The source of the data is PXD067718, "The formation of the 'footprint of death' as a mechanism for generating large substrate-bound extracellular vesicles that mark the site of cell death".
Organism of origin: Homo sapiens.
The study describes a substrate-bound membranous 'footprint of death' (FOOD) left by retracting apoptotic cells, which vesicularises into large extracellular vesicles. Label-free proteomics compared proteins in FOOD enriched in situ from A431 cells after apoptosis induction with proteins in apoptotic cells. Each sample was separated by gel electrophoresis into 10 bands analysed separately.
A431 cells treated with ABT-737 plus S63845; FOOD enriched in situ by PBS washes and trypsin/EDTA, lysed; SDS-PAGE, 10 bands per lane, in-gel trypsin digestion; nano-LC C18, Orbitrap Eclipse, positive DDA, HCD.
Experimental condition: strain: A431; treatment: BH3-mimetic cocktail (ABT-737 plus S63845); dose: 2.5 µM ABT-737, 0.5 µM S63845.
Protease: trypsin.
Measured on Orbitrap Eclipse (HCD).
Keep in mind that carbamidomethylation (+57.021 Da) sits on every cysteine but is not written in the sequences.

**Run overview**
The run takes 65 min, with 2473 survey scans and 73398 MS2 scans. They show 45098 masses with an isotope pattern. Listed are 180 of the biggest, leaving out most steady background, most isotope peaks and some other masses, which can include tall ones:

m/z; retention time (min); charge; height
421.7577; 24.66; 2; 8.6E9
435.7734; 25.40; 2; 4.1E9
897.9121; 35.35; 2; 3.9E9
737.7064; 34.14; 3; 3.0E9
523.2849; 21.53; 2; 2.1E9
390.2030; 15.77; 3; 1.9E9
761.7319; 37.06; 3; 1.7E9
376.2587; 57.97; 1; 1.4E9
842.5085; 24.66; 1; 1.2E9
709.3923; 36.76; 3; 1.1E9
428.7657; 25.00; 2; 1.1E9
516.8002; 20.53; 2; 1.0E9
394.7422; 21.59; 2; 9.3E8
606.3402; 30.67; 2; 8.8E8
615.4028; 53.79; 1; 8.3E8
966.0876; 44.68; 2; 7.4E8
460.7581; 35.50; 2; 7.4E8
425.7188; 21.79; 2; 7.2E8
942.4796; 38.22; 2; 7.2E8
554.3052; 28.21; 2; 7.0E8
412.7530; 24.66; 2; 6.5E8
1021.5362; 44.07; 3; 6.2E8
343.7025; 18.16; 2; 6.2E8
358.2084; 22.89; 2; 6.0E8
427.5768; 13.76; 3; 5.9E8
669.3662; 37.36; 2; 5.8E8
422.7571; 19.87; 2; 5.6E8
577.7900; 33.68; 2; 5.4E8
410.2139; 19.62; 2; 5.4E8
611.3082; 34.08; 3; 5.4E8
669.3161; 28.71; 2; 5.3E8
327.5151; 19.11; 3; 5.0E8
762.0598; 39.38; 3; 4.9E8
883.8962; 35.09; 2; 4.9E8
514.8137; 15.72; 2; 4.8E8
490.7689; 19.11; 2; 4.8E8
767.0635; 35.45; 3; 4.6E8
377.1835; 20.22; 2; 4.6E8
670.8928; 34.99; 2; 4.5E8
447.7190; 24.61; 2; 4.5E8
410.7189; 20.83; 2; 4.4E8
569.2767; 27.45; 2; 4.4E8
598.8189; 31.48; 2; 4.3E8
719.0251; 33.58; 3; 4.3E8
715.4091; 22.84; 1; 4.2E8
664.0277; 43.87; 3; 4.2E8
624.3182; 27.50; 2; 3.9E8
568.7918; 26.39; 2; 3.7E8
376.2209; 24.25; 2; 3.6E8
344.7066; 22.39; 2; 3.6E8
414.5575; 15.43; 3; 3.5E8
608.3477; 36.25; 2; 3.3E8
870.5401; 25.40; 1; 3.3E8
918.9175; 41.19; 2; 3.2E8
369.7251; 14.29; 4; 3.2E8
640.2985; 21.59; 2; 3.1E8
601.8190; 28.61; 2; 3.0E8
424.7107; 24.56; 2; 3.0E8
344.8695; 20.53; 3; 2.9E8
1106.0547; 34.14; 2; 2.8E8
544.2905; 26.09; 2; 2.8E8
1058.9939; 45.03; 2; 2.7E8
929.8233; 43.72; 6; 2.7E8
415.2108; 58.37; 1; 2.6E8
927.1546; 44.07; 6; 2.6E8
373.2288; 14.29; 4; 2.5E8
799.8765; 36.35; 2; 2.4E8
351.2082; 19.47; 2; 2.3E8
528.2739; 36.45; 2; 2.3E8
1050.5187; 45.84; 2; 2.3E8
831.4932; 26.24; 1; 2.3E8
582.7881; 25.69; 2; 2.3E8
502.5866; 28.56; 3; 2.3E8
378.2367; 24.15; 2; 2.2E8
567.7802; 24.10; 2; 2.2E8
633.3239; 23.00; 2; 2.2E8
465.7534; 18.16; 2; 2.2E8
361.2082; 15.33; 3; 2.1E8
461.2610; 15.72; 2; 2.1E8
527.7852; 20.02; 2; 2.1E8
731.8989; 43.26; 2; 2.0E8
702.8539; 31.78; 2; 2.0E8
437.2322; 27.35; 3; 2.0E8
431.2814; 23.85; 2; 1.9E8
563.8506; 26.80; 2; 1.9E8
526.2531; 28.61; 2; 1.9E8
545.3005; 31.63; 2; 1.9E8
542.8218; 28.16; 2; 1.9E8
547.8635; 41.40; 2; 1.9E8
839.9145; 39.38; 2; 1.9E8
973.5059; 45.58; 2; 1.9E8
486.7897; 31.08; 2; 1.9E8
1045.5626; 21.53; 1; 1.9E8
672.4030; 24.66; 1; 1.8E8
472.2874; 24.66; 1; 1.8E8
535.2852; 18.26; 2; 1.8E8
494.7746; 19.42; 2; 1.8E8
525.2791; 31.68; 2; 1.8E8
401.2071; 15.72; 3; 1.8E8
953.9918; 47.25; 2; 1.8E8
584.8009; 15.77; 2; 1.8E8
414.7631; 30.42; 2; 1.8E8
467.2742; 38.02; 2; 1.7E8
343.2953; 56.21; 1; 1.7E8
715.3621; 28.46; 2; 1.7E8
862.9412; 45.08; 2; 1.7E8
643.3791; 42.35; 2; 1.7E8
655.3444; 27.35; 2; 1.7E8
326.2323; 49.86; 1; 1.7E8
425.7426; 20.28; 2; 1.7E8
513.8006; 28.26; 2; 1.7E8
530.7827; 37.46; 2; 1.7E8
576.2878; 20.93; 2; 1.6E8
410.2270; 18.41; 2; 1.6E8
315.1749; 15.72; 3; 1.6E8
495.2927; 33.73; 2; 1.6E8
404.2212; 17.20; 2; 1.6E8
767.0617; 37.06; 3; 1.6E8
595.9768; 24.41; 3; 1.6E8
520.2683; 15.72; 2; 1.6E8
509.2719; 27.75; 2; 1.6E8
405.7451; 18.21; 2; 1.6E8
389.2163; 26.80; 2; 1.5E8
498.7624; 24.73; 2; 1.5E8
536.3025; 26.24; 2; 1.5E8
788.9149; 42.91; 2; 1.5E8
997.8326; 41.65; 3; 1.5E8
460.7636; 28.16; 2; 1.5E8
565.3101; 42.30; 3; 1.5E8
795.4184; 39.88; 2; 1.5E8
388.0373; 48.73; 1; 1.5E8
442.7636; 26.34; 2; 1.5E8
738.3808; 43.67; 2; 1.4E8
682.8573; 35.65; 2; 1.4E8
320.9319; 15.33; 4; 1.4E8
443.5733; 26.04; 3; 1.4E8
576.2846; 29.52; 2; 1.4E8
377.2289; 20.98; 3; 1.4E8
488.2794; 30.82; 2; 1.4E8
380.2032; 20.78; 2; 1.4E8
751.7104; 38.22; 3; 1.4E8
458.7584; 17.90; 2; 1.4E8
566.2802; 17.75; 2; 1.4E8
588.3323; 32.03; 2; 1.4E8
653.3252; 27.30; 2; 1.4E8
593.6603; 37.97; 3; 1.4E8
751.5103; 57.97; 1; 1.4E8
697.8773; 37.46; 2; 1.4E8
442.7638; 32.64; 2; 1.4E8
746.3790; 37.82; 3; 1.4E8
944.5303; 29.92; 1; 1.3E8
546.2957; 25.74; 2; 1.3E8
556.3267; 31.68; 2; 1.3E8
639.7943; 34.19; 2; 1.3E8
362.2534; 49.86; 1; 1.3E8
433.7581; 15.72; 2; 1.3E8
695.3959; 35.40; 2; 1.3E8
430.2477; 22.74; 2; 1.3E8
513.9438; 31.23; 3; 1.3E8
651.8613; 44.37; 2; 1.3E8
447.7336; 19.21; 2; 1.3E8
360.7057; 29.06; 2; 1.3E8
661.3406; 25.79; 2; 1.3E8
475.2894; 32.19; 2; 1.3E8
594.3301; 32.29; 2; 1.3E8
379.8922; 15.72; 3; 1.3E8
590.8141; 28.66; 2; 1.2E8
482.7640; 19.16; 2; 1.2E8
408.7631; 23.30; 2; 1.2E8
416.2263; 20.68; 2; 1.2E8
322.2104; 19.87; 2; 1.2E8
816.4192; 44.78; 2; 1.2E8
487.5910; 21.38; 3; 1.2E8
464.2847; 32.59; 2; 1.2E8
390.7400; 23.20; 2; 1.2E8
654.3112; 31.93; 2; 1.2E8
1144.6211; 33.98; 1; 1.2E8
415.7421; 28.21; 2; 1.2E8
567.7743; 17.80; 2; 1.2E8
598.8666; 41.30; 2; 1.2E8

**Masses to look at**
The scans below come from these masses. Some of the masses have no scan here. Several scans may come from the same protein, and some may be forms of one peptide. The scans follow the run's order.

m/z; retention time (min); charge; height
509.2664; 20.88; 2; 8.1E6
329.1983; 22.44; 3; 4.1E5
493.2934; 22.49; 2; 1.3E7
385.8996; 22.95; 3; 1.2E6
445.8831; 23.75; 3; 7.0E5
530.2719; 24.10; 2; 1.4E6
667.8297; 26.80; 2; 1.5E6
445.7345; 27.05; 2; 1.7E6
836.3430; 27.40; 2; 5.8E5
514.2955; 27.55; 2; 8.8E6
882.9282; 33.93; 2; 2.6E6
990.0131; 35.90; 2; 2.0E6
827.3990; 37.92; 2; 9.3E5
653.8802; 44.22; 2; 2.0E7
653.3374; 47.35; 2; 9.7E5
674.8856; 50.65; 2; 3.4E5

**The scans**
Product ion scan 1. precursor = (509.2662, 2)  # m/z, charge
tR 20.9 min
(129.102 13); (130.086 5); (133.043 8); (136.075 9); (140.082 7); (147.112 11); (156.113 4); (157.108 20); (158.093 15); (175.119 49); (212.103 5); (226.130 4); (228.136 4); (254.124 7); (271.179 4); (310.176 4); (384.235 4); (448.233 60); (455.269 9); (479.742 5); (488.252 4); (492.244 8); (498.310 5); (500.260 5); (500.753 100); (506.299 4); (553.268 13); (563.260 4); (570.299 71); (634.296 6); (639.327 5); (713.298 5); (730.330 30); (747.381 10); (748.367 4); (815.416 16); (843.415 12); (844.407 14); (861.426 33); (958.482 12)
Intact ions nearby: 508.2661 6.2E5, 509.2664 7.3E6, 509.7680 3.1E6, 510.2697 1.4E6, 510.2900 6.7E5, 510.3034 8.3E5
Top hit: RNLADCLR
Confidence: 99%
Protein: Proteasome subunit beta type-2 (PSMB2, P49721)
Marked peaks: 175.119 = y1; 448.233 = y3; 563.260 = y4; 634.296 = y5; 747.381 = y6; 861.426 = y7; 384.235 = b3; 455.269 = b4; 228.136 = b4++; 570.299 = b5; 730.330 = b6; 843.415 = b7; 157.108 = y1-H2O; 158.093 = y1-NH3; 271.179 = y2-NH3; 254.124 = b2-NH3; 553.268 = b5-NH3; 713.298 = b6-NH3; 815.416 = a7; 500.260 = precursor-H2O++; 500.753 = precursor-NH3++; 133.043 = imm C(cam)

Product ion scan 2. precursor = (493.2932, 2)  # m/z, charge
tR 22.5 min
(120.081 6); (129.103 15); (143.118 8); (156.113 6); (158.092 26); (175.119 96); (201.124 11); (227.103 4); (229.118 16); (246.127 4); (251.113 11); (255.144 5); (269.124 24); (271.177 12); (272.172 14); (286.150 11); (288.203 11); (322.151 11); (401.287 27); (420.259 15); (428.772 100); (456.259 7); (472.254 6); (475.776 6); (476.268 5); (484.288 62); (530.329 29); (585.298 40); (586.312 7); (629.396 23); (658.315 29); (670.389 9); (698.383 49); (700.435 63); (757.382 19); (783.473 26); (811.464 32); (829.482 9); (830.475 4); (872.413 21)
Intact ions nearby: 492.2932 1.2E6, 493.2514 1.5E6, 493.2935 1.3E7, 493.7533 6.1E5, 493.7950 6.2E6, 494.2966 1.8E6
Top hit: ERAVELLR
Confidence: 99%
Protein: Proteasome subunit beta type-2 (PSMB2, P49721)
Marked peaks: 175.119 = y1; 288.203 = y2; 401.287 = y3; 530.329 = y4; 629.396 = y5; 700.435 = y6; 428.772 = y7++; 286.150 = b2; 456.259 = b4; 585.298 = b5; 698.383 = b6; 811.464 = b7; 158.092 = y1-NH3; 271.177 = y2-NH3; 420.259 = y7-NH3++; 269.124 = b2-NH3; 670.389 = a6; 783.473 = a7; 484.288 = precursor-H2O++; 201.124 = internal VE-CO; 229.118 = internal VE

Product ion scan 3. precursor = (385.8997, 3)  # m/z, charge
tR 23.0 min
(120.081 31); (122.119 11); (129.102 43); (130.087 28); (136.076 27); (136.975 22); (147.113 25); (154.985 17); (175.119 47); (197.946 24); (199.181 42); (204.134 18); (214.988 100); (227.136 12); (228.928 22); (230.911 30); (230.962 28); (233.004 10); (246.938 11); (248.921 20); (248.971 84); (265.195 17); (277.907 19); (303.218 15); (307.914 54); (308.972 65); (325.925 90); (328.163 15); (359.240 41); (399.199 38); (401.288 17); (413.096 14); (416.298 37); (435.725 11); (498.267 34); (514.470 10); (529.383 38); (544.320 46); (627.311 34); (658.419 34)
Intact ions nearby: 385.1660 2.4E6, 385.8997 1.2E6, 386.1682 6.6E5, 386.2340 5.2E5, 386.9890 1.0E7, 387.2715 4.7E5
Top hit: unassigned

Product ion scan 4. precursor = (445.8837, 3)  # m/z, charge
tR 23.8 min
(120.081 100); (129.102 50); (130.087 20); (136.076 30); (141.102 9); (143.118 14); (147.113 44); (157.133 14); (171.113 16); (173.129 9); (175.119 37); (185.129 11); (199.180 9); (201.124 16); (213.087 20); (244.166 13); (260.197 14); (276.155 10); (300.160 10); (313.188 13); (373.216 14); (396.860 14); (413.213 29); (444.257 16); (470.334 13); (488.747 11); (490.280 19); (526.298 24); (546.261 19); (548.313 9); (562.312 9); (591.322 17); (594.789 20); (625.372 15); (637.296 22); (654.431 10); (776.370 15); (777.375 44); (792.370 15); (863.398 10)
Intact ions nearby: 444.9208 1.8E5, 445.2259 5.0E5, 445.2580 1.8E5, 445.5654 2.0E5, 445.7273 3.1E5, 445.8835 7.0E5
Top hit: FPDLAAEKECR
Confidence: 99%
Protein: Coiled-coil domain-containing protein 25 (CCDC25, Q86WR0)
Marked peaks: 175.119 = y1; 792.370 = y6; 863.398 = y7; 488.747 = y8++; 546.261 = y9++; 594.789 = y10++; 396.860 = y10+++; 120.081 = imm F

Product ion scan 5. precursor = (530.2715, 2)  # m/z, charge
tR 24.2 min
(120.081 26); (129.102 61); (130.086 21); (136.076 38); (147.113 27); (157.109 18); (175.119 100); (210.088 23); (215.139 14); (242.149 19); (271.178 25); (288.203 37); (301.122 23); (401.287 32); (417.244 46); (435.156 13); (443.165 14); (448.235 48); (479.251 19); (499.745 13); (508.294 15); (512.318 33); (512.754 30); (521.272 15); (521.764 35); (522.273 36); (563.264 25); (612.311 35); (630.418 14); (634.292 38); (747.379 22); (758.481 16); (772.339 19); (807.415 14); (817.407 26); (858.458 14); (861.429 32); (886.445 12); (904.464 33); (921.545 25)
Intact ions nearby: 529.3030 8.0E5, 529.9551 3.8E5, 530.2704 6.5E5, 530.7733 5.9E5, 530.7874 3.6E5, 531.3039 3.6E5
Against scan 1, this peptide measures about 42.01 Da heavier. The peaks in common include scan 1's y1, y3, y4, y5, y6 and y7. Moved by the same mass: scan 1's b5 to 612.311, b6 to 772.339.
Top hit: [Acetyl]-RNLADCLR
Confidence: 90%
Protein: Proteasome subunit beta type-2 (PSMB2, P49721)
Marked peaks: 175.119 = y1; 288.203 = y2; 448.235 = y3; 563.264 = y4; 634.292 = y5; 747.379 = y6; 861.429 = y7; 612.311 = b5; 772.339 = b6; 157.109 = y1-H2O; 271.178 = y2-NH3; 521.272 = precursor-H2O++; 521.764 = precursor-NH3++

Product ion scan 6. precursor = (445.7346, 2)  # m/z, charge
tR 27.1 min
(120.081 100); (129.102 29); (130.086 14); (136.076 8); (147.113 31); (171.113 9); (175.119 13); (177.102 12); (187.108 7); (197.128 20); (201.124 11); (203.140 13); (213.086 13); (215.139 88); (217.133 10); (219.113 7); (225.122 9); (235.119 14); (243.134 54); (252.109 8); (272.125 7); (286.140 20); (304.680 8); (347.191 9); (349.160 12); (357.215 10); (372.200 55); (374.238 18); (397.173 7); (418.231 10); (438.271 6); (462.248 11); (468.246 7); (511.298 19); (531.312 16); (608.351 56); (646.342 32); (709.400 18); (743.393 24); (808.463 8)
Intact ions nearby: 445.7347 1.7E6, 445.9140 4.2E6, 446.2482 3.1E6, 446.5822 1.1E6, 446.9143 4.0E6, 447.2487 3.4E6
Relative to scan 4, the neutral mass is about 445.17 Da lighter. Moved by the same mass, divided by the ion's charge: that scan's y6 to 347.191 (y3 here), y7 to 418.231 (y4 here), y10++ to 372.200 (y7++ here).
Top hit: FPDLAAEK
Confidence: 99%
Protein: Coiled-coil domain-containing protein 25 (CCDC25, Q86WR0)
Marked peaks: 147.113 = y1; 347.191 = y3; 418.231 = y4; 531.312 = y5; 646.342 = y6; 743.393 = y7; 372.200 = y7++; 129.102 = y1-H2O; 130.086 = y1-NH3; 217.133 = a2; 272.125 = internal AAE; 468.246 = internal PDLAA; 120.081 = imm F
Likely interfering peptide: IELGDVTPHNIK/3 at m/z 445.91, with 243.134 = b2; 374.238 = y3; 511.298 = y4; 608.351 = y5; 709.400 = y6; 808.463 = y7

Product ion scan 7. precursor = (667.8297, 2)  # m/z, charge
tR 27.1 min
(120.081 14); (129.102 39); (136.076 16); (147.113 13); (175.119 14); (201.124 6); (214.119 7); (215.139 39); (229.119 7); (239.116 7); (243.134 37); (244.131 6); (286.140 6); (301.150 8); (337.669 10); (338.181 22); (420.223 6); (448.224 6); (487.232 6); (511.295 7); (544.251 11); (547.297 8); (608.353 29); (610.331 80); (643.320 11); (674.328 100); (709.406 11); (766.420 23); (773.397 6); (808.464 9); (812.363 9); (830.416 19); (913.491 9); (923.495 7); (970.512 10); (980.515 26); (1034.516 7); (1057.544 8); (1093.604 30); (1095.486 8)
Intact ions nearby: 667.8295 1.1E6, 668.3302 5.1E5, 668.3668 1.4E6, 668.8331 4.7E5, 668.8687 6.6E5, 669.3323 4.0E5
Top hit: GGVSGFGVPPASM[Oxidation]R
Confidence: 90%
Protein: Derlin-1 (DERL1, Q9BUN8)
Marked peaks: 175.119 = y1; 674.328 = y6; 773.397 = y7; 830.416 = y8; 1034.516 = y10; 214.119 = b3; 301.150 = b4; 610.331 = y6-CH4SO; 766.420 = y8-CH4SO; 913.491 = y9-CH4SO; 970.512 = y10-CH4SO; 1057.544 = y11-CH4SO; 487.232 = b6-H2O; 544.251 = b7-H2O; 643.320 = b8-H2O; 244.131 = internal GVS; 120.081 = imm F
Likely interfering peptide: IELGDVTPHNIK/2 at m/z 668.37, with 147.113 = y1; 243.134 = b2; 511.295 = y4; 608.353 = y5; 808.464 = y7; 923.495 = y8; 980.515 = y9; 1093.604 = y10

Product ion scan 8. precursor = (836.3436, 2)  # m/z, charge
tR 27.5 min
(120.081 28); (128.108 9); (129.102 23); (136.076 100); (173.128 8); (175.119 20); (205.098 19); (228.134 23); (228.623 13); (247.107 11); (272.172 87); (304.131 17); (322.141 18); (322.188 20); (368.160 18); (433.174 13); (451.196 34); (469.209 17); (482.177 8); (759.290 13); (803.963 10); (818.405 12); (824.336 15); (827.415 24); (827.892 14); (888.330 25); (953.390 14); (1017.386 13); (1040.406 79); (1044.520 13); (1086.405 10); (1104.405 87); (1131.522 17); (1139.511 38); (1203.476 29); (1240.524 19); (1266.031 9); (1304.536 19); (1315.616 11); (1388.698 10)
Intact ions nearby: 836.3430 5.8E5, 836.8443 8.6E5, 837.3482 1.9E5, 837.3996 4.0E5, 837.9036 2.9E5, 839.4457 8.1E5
Top hit: FGYTVSEENYM[Oxidation]CR
Confidence: 99%
Protein: Glucosamine 6-phosphate N-acetyltransferase (GNPNAT1, Q96EK6)
Marked peaks: 175.119 = y1; 482.177 = y3; 759.290 = y5; 888.330 = y6; 1017.386 = y7; 1104.405 = y8; 1203.476 = y9; 1304.536 = y10; 205.098 = b2; 368.160 = b3; 469.209 = b4; 824.336 = y6-CH4SO; 1040.406 = y8-CH4SO; 1086.405 = y8-H2O; 1240.524 = y10-CH4SO; 451.196 = b4-H2O; 304.131 = internal GYT-H2O; 322.141 = internal GYT; 120.081 = imm F; 136.076 = imm Y

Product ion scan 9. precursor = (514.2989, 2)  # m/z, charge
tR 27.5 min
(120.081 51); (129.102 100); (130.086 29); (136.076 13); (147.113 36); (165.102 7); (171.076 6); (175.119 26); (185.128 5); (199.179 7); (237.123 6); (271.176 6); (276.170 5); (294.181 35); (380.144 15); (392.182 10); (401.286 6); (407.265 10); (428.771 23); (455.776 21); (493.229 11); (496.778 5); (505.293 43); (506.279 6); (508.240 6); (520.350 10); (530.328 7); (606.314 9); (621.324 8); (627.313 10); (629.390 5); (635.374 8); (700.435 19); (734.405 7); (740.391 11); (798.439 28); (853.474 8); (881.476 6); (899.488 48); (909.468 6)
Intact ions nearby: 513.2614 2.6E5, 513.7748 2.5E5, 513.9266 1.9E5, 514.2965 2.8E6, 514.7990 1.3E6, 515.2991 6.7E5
Top hit: [Acetyl]-ERAVELLR
Confidence: 35%
Protein: Proteasome subunit beta type-2 (PSMB2, P49721), if the peptide is right
Marked peaks: 175.119 = y1; 401.286 = y3; 530.328 = y4; 629.390 = y5; 700.435 = y6; 428.771 = y7++; 627.313 = b5; 740.391 = b6; 853.474 = b7; 271.176 = y2-NH3; 505.293 = precursor-H2O++
Likely interfering peptide: KTYDLLFK/2 at m/z 514.29, with 147.113 = y1; 294.181 = y2; 407.265 = y3; 508.240 = b4; 520.350 = y4; 621.324 = b5; 635.374 = y5; 734.405 = b6; 798.439 = y6; 881.476 = b7; 899.488 = y7

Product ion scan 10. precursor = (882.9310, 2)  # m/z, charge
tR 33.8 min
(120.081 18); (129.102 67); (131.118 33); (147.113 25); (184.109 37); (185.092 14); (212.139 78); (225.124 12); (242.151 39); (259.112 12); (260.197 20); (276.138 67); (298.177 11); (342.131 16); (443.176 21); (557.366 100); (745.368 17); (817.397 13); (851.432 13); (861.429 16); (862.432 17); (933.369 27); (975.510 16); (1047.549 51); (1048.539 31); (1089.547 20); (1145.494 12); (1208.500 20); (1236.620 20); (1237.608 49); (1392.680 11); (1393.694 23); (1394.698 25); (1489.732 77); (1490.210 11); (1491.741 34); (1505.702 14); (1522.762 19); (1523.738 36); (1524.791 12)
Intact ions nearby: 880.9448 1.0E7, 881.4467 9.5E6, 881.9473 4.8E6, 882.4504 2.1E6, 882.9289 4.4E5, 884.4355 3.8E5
Top hit: M[Oxidation]KPDETPMFDPSLLK
Confidence: 90%
Protein: Glucosamine 6-phosphate N-acetyltransferase (GNPNAT1, Q96EK6)
Marked peaks: 147.113 = y1; 260.197 = y2; 557.366 = y5; 1047.549 = y9; 1392.680 = y12; 1489.732 = y13; 745.368 = y13++; 276.138 = b2; 1208.500 = b10; 129.102 = y1-H2O; 212.139 = b2-CH4SO; 259.112 = b2-NH3; 298.177 = internal PSL; 342.131 = internal PDE; 443.176 = internal PDET; 120.081 = imm F

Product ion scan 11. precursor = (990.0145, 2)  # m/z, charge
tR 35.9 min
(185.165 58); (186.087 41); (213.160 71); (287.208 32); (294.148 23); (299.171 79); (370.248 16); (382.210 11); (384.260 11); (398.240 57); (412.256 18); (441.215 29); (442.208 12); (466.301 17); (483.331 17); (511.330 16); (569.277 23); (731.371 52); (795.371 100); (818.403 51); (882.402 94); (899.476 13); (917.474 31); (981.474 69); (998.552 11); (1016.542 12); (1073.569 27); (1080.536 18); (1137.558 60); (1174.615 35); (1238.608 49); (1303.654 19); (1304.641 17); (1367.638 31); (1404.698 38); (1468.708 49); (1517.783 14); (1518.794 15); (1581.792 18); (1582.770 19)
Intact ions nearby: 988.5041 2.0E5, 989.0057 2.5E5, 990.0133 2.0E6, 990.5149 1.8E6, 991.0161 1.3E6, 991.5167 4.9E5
Top hit: VLGQLTETGVVSPEQFM[Oxidation]K
Confidence: 99%
Protein: Glucosamine 6-phosphate N-acetyltransferase (GNPNAT1, Q96EK6)
Marked peaks: 294.148 = y2; 441.215 = y3; 569.277 = y4; 795.371 = y6; 882.402 = y7; 981.474 = y8; 1080.536 = y9; 1137.558 = y10; 1238.608 = y11; 1367.638 = y12; 1468.708 = y13; 1581.792 = y14; 213.160 = b2; 398.240 = b4; 511.330 = b5; 899.476 = b9; 998.552 = b10; 731.371 = y6-CH4SO; 818.403 = y7-CH4SO; 917.474 = y8-CH4SO; 1016.542 = y9-CH4SO; 1073.569 = y10-CH4SO; 1174.615 = y11-CH4SO; 1303.654 = y12-CH4SO; 1404.698 = y13-CH4SO; 1517.783 = y14-CH4SO; 185.165 = a2; 370.248 = a4; 483.331 = a5; 186.087 = internal GQ; 299.171 = internal LGQ; 412.256 = internal LGQL; 1518.794 = y14-CH4SO iso1

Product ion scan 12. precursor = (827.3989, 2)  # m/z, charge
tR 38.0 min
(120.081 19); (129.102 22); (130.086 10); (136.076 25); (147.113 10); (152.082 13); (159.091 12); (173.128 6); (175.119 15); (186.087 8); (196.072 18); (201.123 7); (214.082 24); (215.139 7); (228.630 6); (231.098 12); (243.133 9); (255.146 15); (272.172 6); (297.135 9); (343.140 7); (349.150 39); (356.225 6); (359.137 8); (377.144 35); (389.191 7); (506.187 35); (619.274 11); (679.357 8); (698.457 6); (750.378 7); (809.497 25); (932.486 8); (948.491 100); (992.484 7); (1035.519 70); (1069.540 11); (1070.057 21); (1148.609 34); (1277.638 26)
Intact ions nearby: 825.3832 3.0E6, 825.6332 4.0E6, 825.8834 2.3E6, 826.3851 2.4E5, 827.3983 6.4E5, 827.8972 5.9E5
Top hit: [Acetyl]-NGYELSPTAAANFTR
Confidence: 80%
Protein: Proteasome subunit beta type-2 (PSMB2, P49721), if the peptide is right
Marked peaks: 175.119 = y1; 679.357 = y6; 750.378 = y7; 948.491 = y9; 1035.519 = y10; 1148.609 = y11; 1277.638 = y12; 214.082 = b2; 377.144 = b3; 506.187 = b4; 619.274 = b5; 196.072 = b2-H2O; 359.137 = b3-H2O; 186.087 = a2; 349.150 = a3; 173.128 = internal LS-CO; 201.123 = internal LS; 215.139 = internal EL-CO; 243.133 = internal EL; 120.081 = imm F; 136.076 = imm Y

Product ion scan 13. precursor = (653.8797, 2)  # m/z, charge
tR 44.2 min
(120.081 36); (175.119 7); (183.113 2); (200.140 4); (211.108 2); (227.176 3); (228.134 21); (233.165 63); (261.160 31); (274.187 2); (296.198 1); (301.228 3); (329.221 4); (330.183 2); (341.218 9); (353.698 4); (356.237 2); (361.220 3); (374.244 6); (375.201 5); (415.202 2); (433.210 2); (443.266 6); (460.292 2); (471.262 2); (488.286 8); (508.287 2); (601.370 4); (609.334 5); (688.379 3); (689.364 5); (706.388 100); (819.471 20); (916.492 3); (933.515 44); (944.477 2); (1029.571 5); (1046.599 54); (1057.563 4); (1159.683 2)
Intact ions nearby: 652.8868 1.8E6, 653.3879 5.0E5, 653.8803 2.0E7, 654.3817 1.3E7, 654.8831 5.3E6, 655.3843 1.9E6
Top hit: FILNLPTFSVR
Confidence: 99%
Protein: Proteasome subunit beta type-2 (PSMB2, P49721)
Marked peaks: 175.119 = y1; 274.187 = y2; 361.220 = y3; 508.287 = y4; 609.334 = y5; 706.388 = y6; 353.698 = y6++; 819.471 = y7; 933.515 = y8; 1046.599 = y9; 1159.683 = y10; 261.160 = b2; 374.244 = b3; 488.286 = b4; 601.370 = b5; 688.379 = y6-H2O; 689.364 = y6-NH3; 916.492 = y8-NH3; 1029.571 = y9-NH3; 356.237 = b3-H2O; 471.262 = b4-NH3; 233.165 = a2; 460.292 = a4; 200.140 = internal LN-CO; 227.176 = internal IL; 228.134 = internal LN; 341.218 = internal ILN; 433.210 = internal PTFS; 120.081 = imm F

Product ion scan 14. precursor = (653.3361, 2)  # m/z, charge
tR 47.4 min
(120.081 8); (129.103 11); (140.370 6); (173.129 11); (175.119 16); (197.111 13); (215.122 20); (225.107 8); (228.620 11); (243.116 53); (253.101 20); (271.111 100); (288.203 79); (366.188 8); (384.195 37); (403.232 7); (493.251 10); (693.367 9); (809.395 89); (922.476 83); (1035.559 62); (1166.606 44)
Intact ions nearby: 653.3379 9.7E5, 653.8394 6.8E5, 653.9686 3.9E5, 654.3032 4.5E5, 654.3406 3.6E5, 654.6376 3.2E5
Top hit: [Acetyl]-PMILGYWDIR
Confidence: 99%
Protein: Glutathione S-transferase Mu 1 (GSTM1, P09488)
Marked peaks: 175.119 = y1; 288.203 = y2; 403.232 = y3; 809.395 = y6; 922.476 = y7; 1035.559 = y8; 1166.606 = y9; 271.111 = b2; 384.195 = b3; 253.101 = b2-H2O; 366.188 = b3-H2O; 243.116 = a2

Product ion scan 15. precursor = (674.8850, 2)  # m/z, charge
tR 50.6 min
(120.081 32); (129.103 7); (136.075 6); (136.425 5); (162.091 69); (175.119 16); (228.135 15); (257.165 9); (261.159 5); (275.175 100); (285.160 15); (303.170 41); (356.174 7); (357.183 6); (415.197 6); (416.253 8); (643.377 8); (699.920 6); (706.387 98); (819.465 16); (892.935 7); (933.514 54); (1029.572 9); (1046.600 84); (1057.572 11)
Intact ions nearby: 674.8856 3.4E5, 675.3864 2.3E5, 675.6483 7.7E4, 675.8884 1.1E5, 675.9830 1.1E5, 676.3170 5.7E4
Compared with scan 13, this peptide measures about 42.01 Da heavier. The peaks in common include that scan's y1, y6, y7, y8 and y9. Moved by the same mass: that scan's b2 to 303.170, b3 to 416.253, b5 to 643.377.
Top hit: [Acetyl]-FILNLPTFSVR
Confidence: 70%
Protein: Proteasome subunit beta type-2 (PSMB2, P49721), if the peptide is right
Marked peaks: 175.119 = y1; 706.387 = y6; 819.465 = y7; 933.514 = y8; 1046.600 = y9; 303.170 = b2; 416.253 = b3; 643.377 = b5; 1029.572 = y9-NH3; 285.160 = b2-H2O; 1057.572 = b9-H2O; 162.091 = a1; 275.175 = a2; 228.135 = internal LN; 120.081 = imm F

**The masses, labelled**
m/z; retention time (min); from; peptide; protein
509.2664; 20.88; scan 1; RNLADCLR; PSMB2
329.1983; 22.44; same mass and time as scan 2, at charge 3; ERAVELLR; PSMB2
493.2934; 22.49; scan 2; ERAVELLR; PSMB2
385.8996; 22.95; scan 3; no label; -
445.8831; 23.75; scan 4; FPDLAAEKECR; CCDC25
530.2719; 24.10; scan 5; [Acetyl]-RNLADCLR; PSMB2
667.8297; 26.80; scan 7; GGVSGFGVPPASM[Oxidation]R; DERL1
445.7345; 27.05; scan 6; FPDLAAEK; CCDC25
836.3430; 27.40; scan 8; FGYTVSEENYM[Oxidation]CR; GNPNAT1
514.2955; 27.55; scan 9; [Acetyl]-ERAVELLR (only a guess); PSMB2, if the peptide is right
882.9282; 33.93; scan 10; M[Oxidation]KPDETPMFDPSLLK; GNPNAT1
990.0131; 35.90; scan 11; VLGQLTETGVVSPEQFM[Oxidation]K; GNPNAT1
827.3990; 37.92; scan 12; [Acetyl]-NGYELSPTAAANFTR (uncertain); PSMB2, if the peptide is right
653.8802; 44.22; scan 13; FILNLPTFSVR; PSMB2
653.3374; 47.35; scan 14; [Acetyl]-PMILGYWDIR; GSTM1
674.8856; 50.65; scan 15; [Acetyl]-FILNLPTFSVR (uncertain); PSMB2, if the peptide is right

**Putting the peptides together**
- Scans 1, 2, 5 and 13: 3 peptides of Proteasome subunit beta type-2 (PSMB2, P49721). These scans cover residues 86-93, 154-161 and 171-181 of its 201 residues. Scans 9, 12 and 15 may belong here too.
- Scans 4 and 6: 2 peptides of Coiled-coil domain-containing protein 25 (CCDC25, Q86WR0). These scans cover residues 141-151 of its 208 residues.
- Scans 8, 10 and 11: 3 peptides of Glucosamine 6-phosphate N-acetyltransferase (GNPNAT1, Q96EK6). These scans cover residues 1-15, 56-73 and 168-180 of its 184 residues.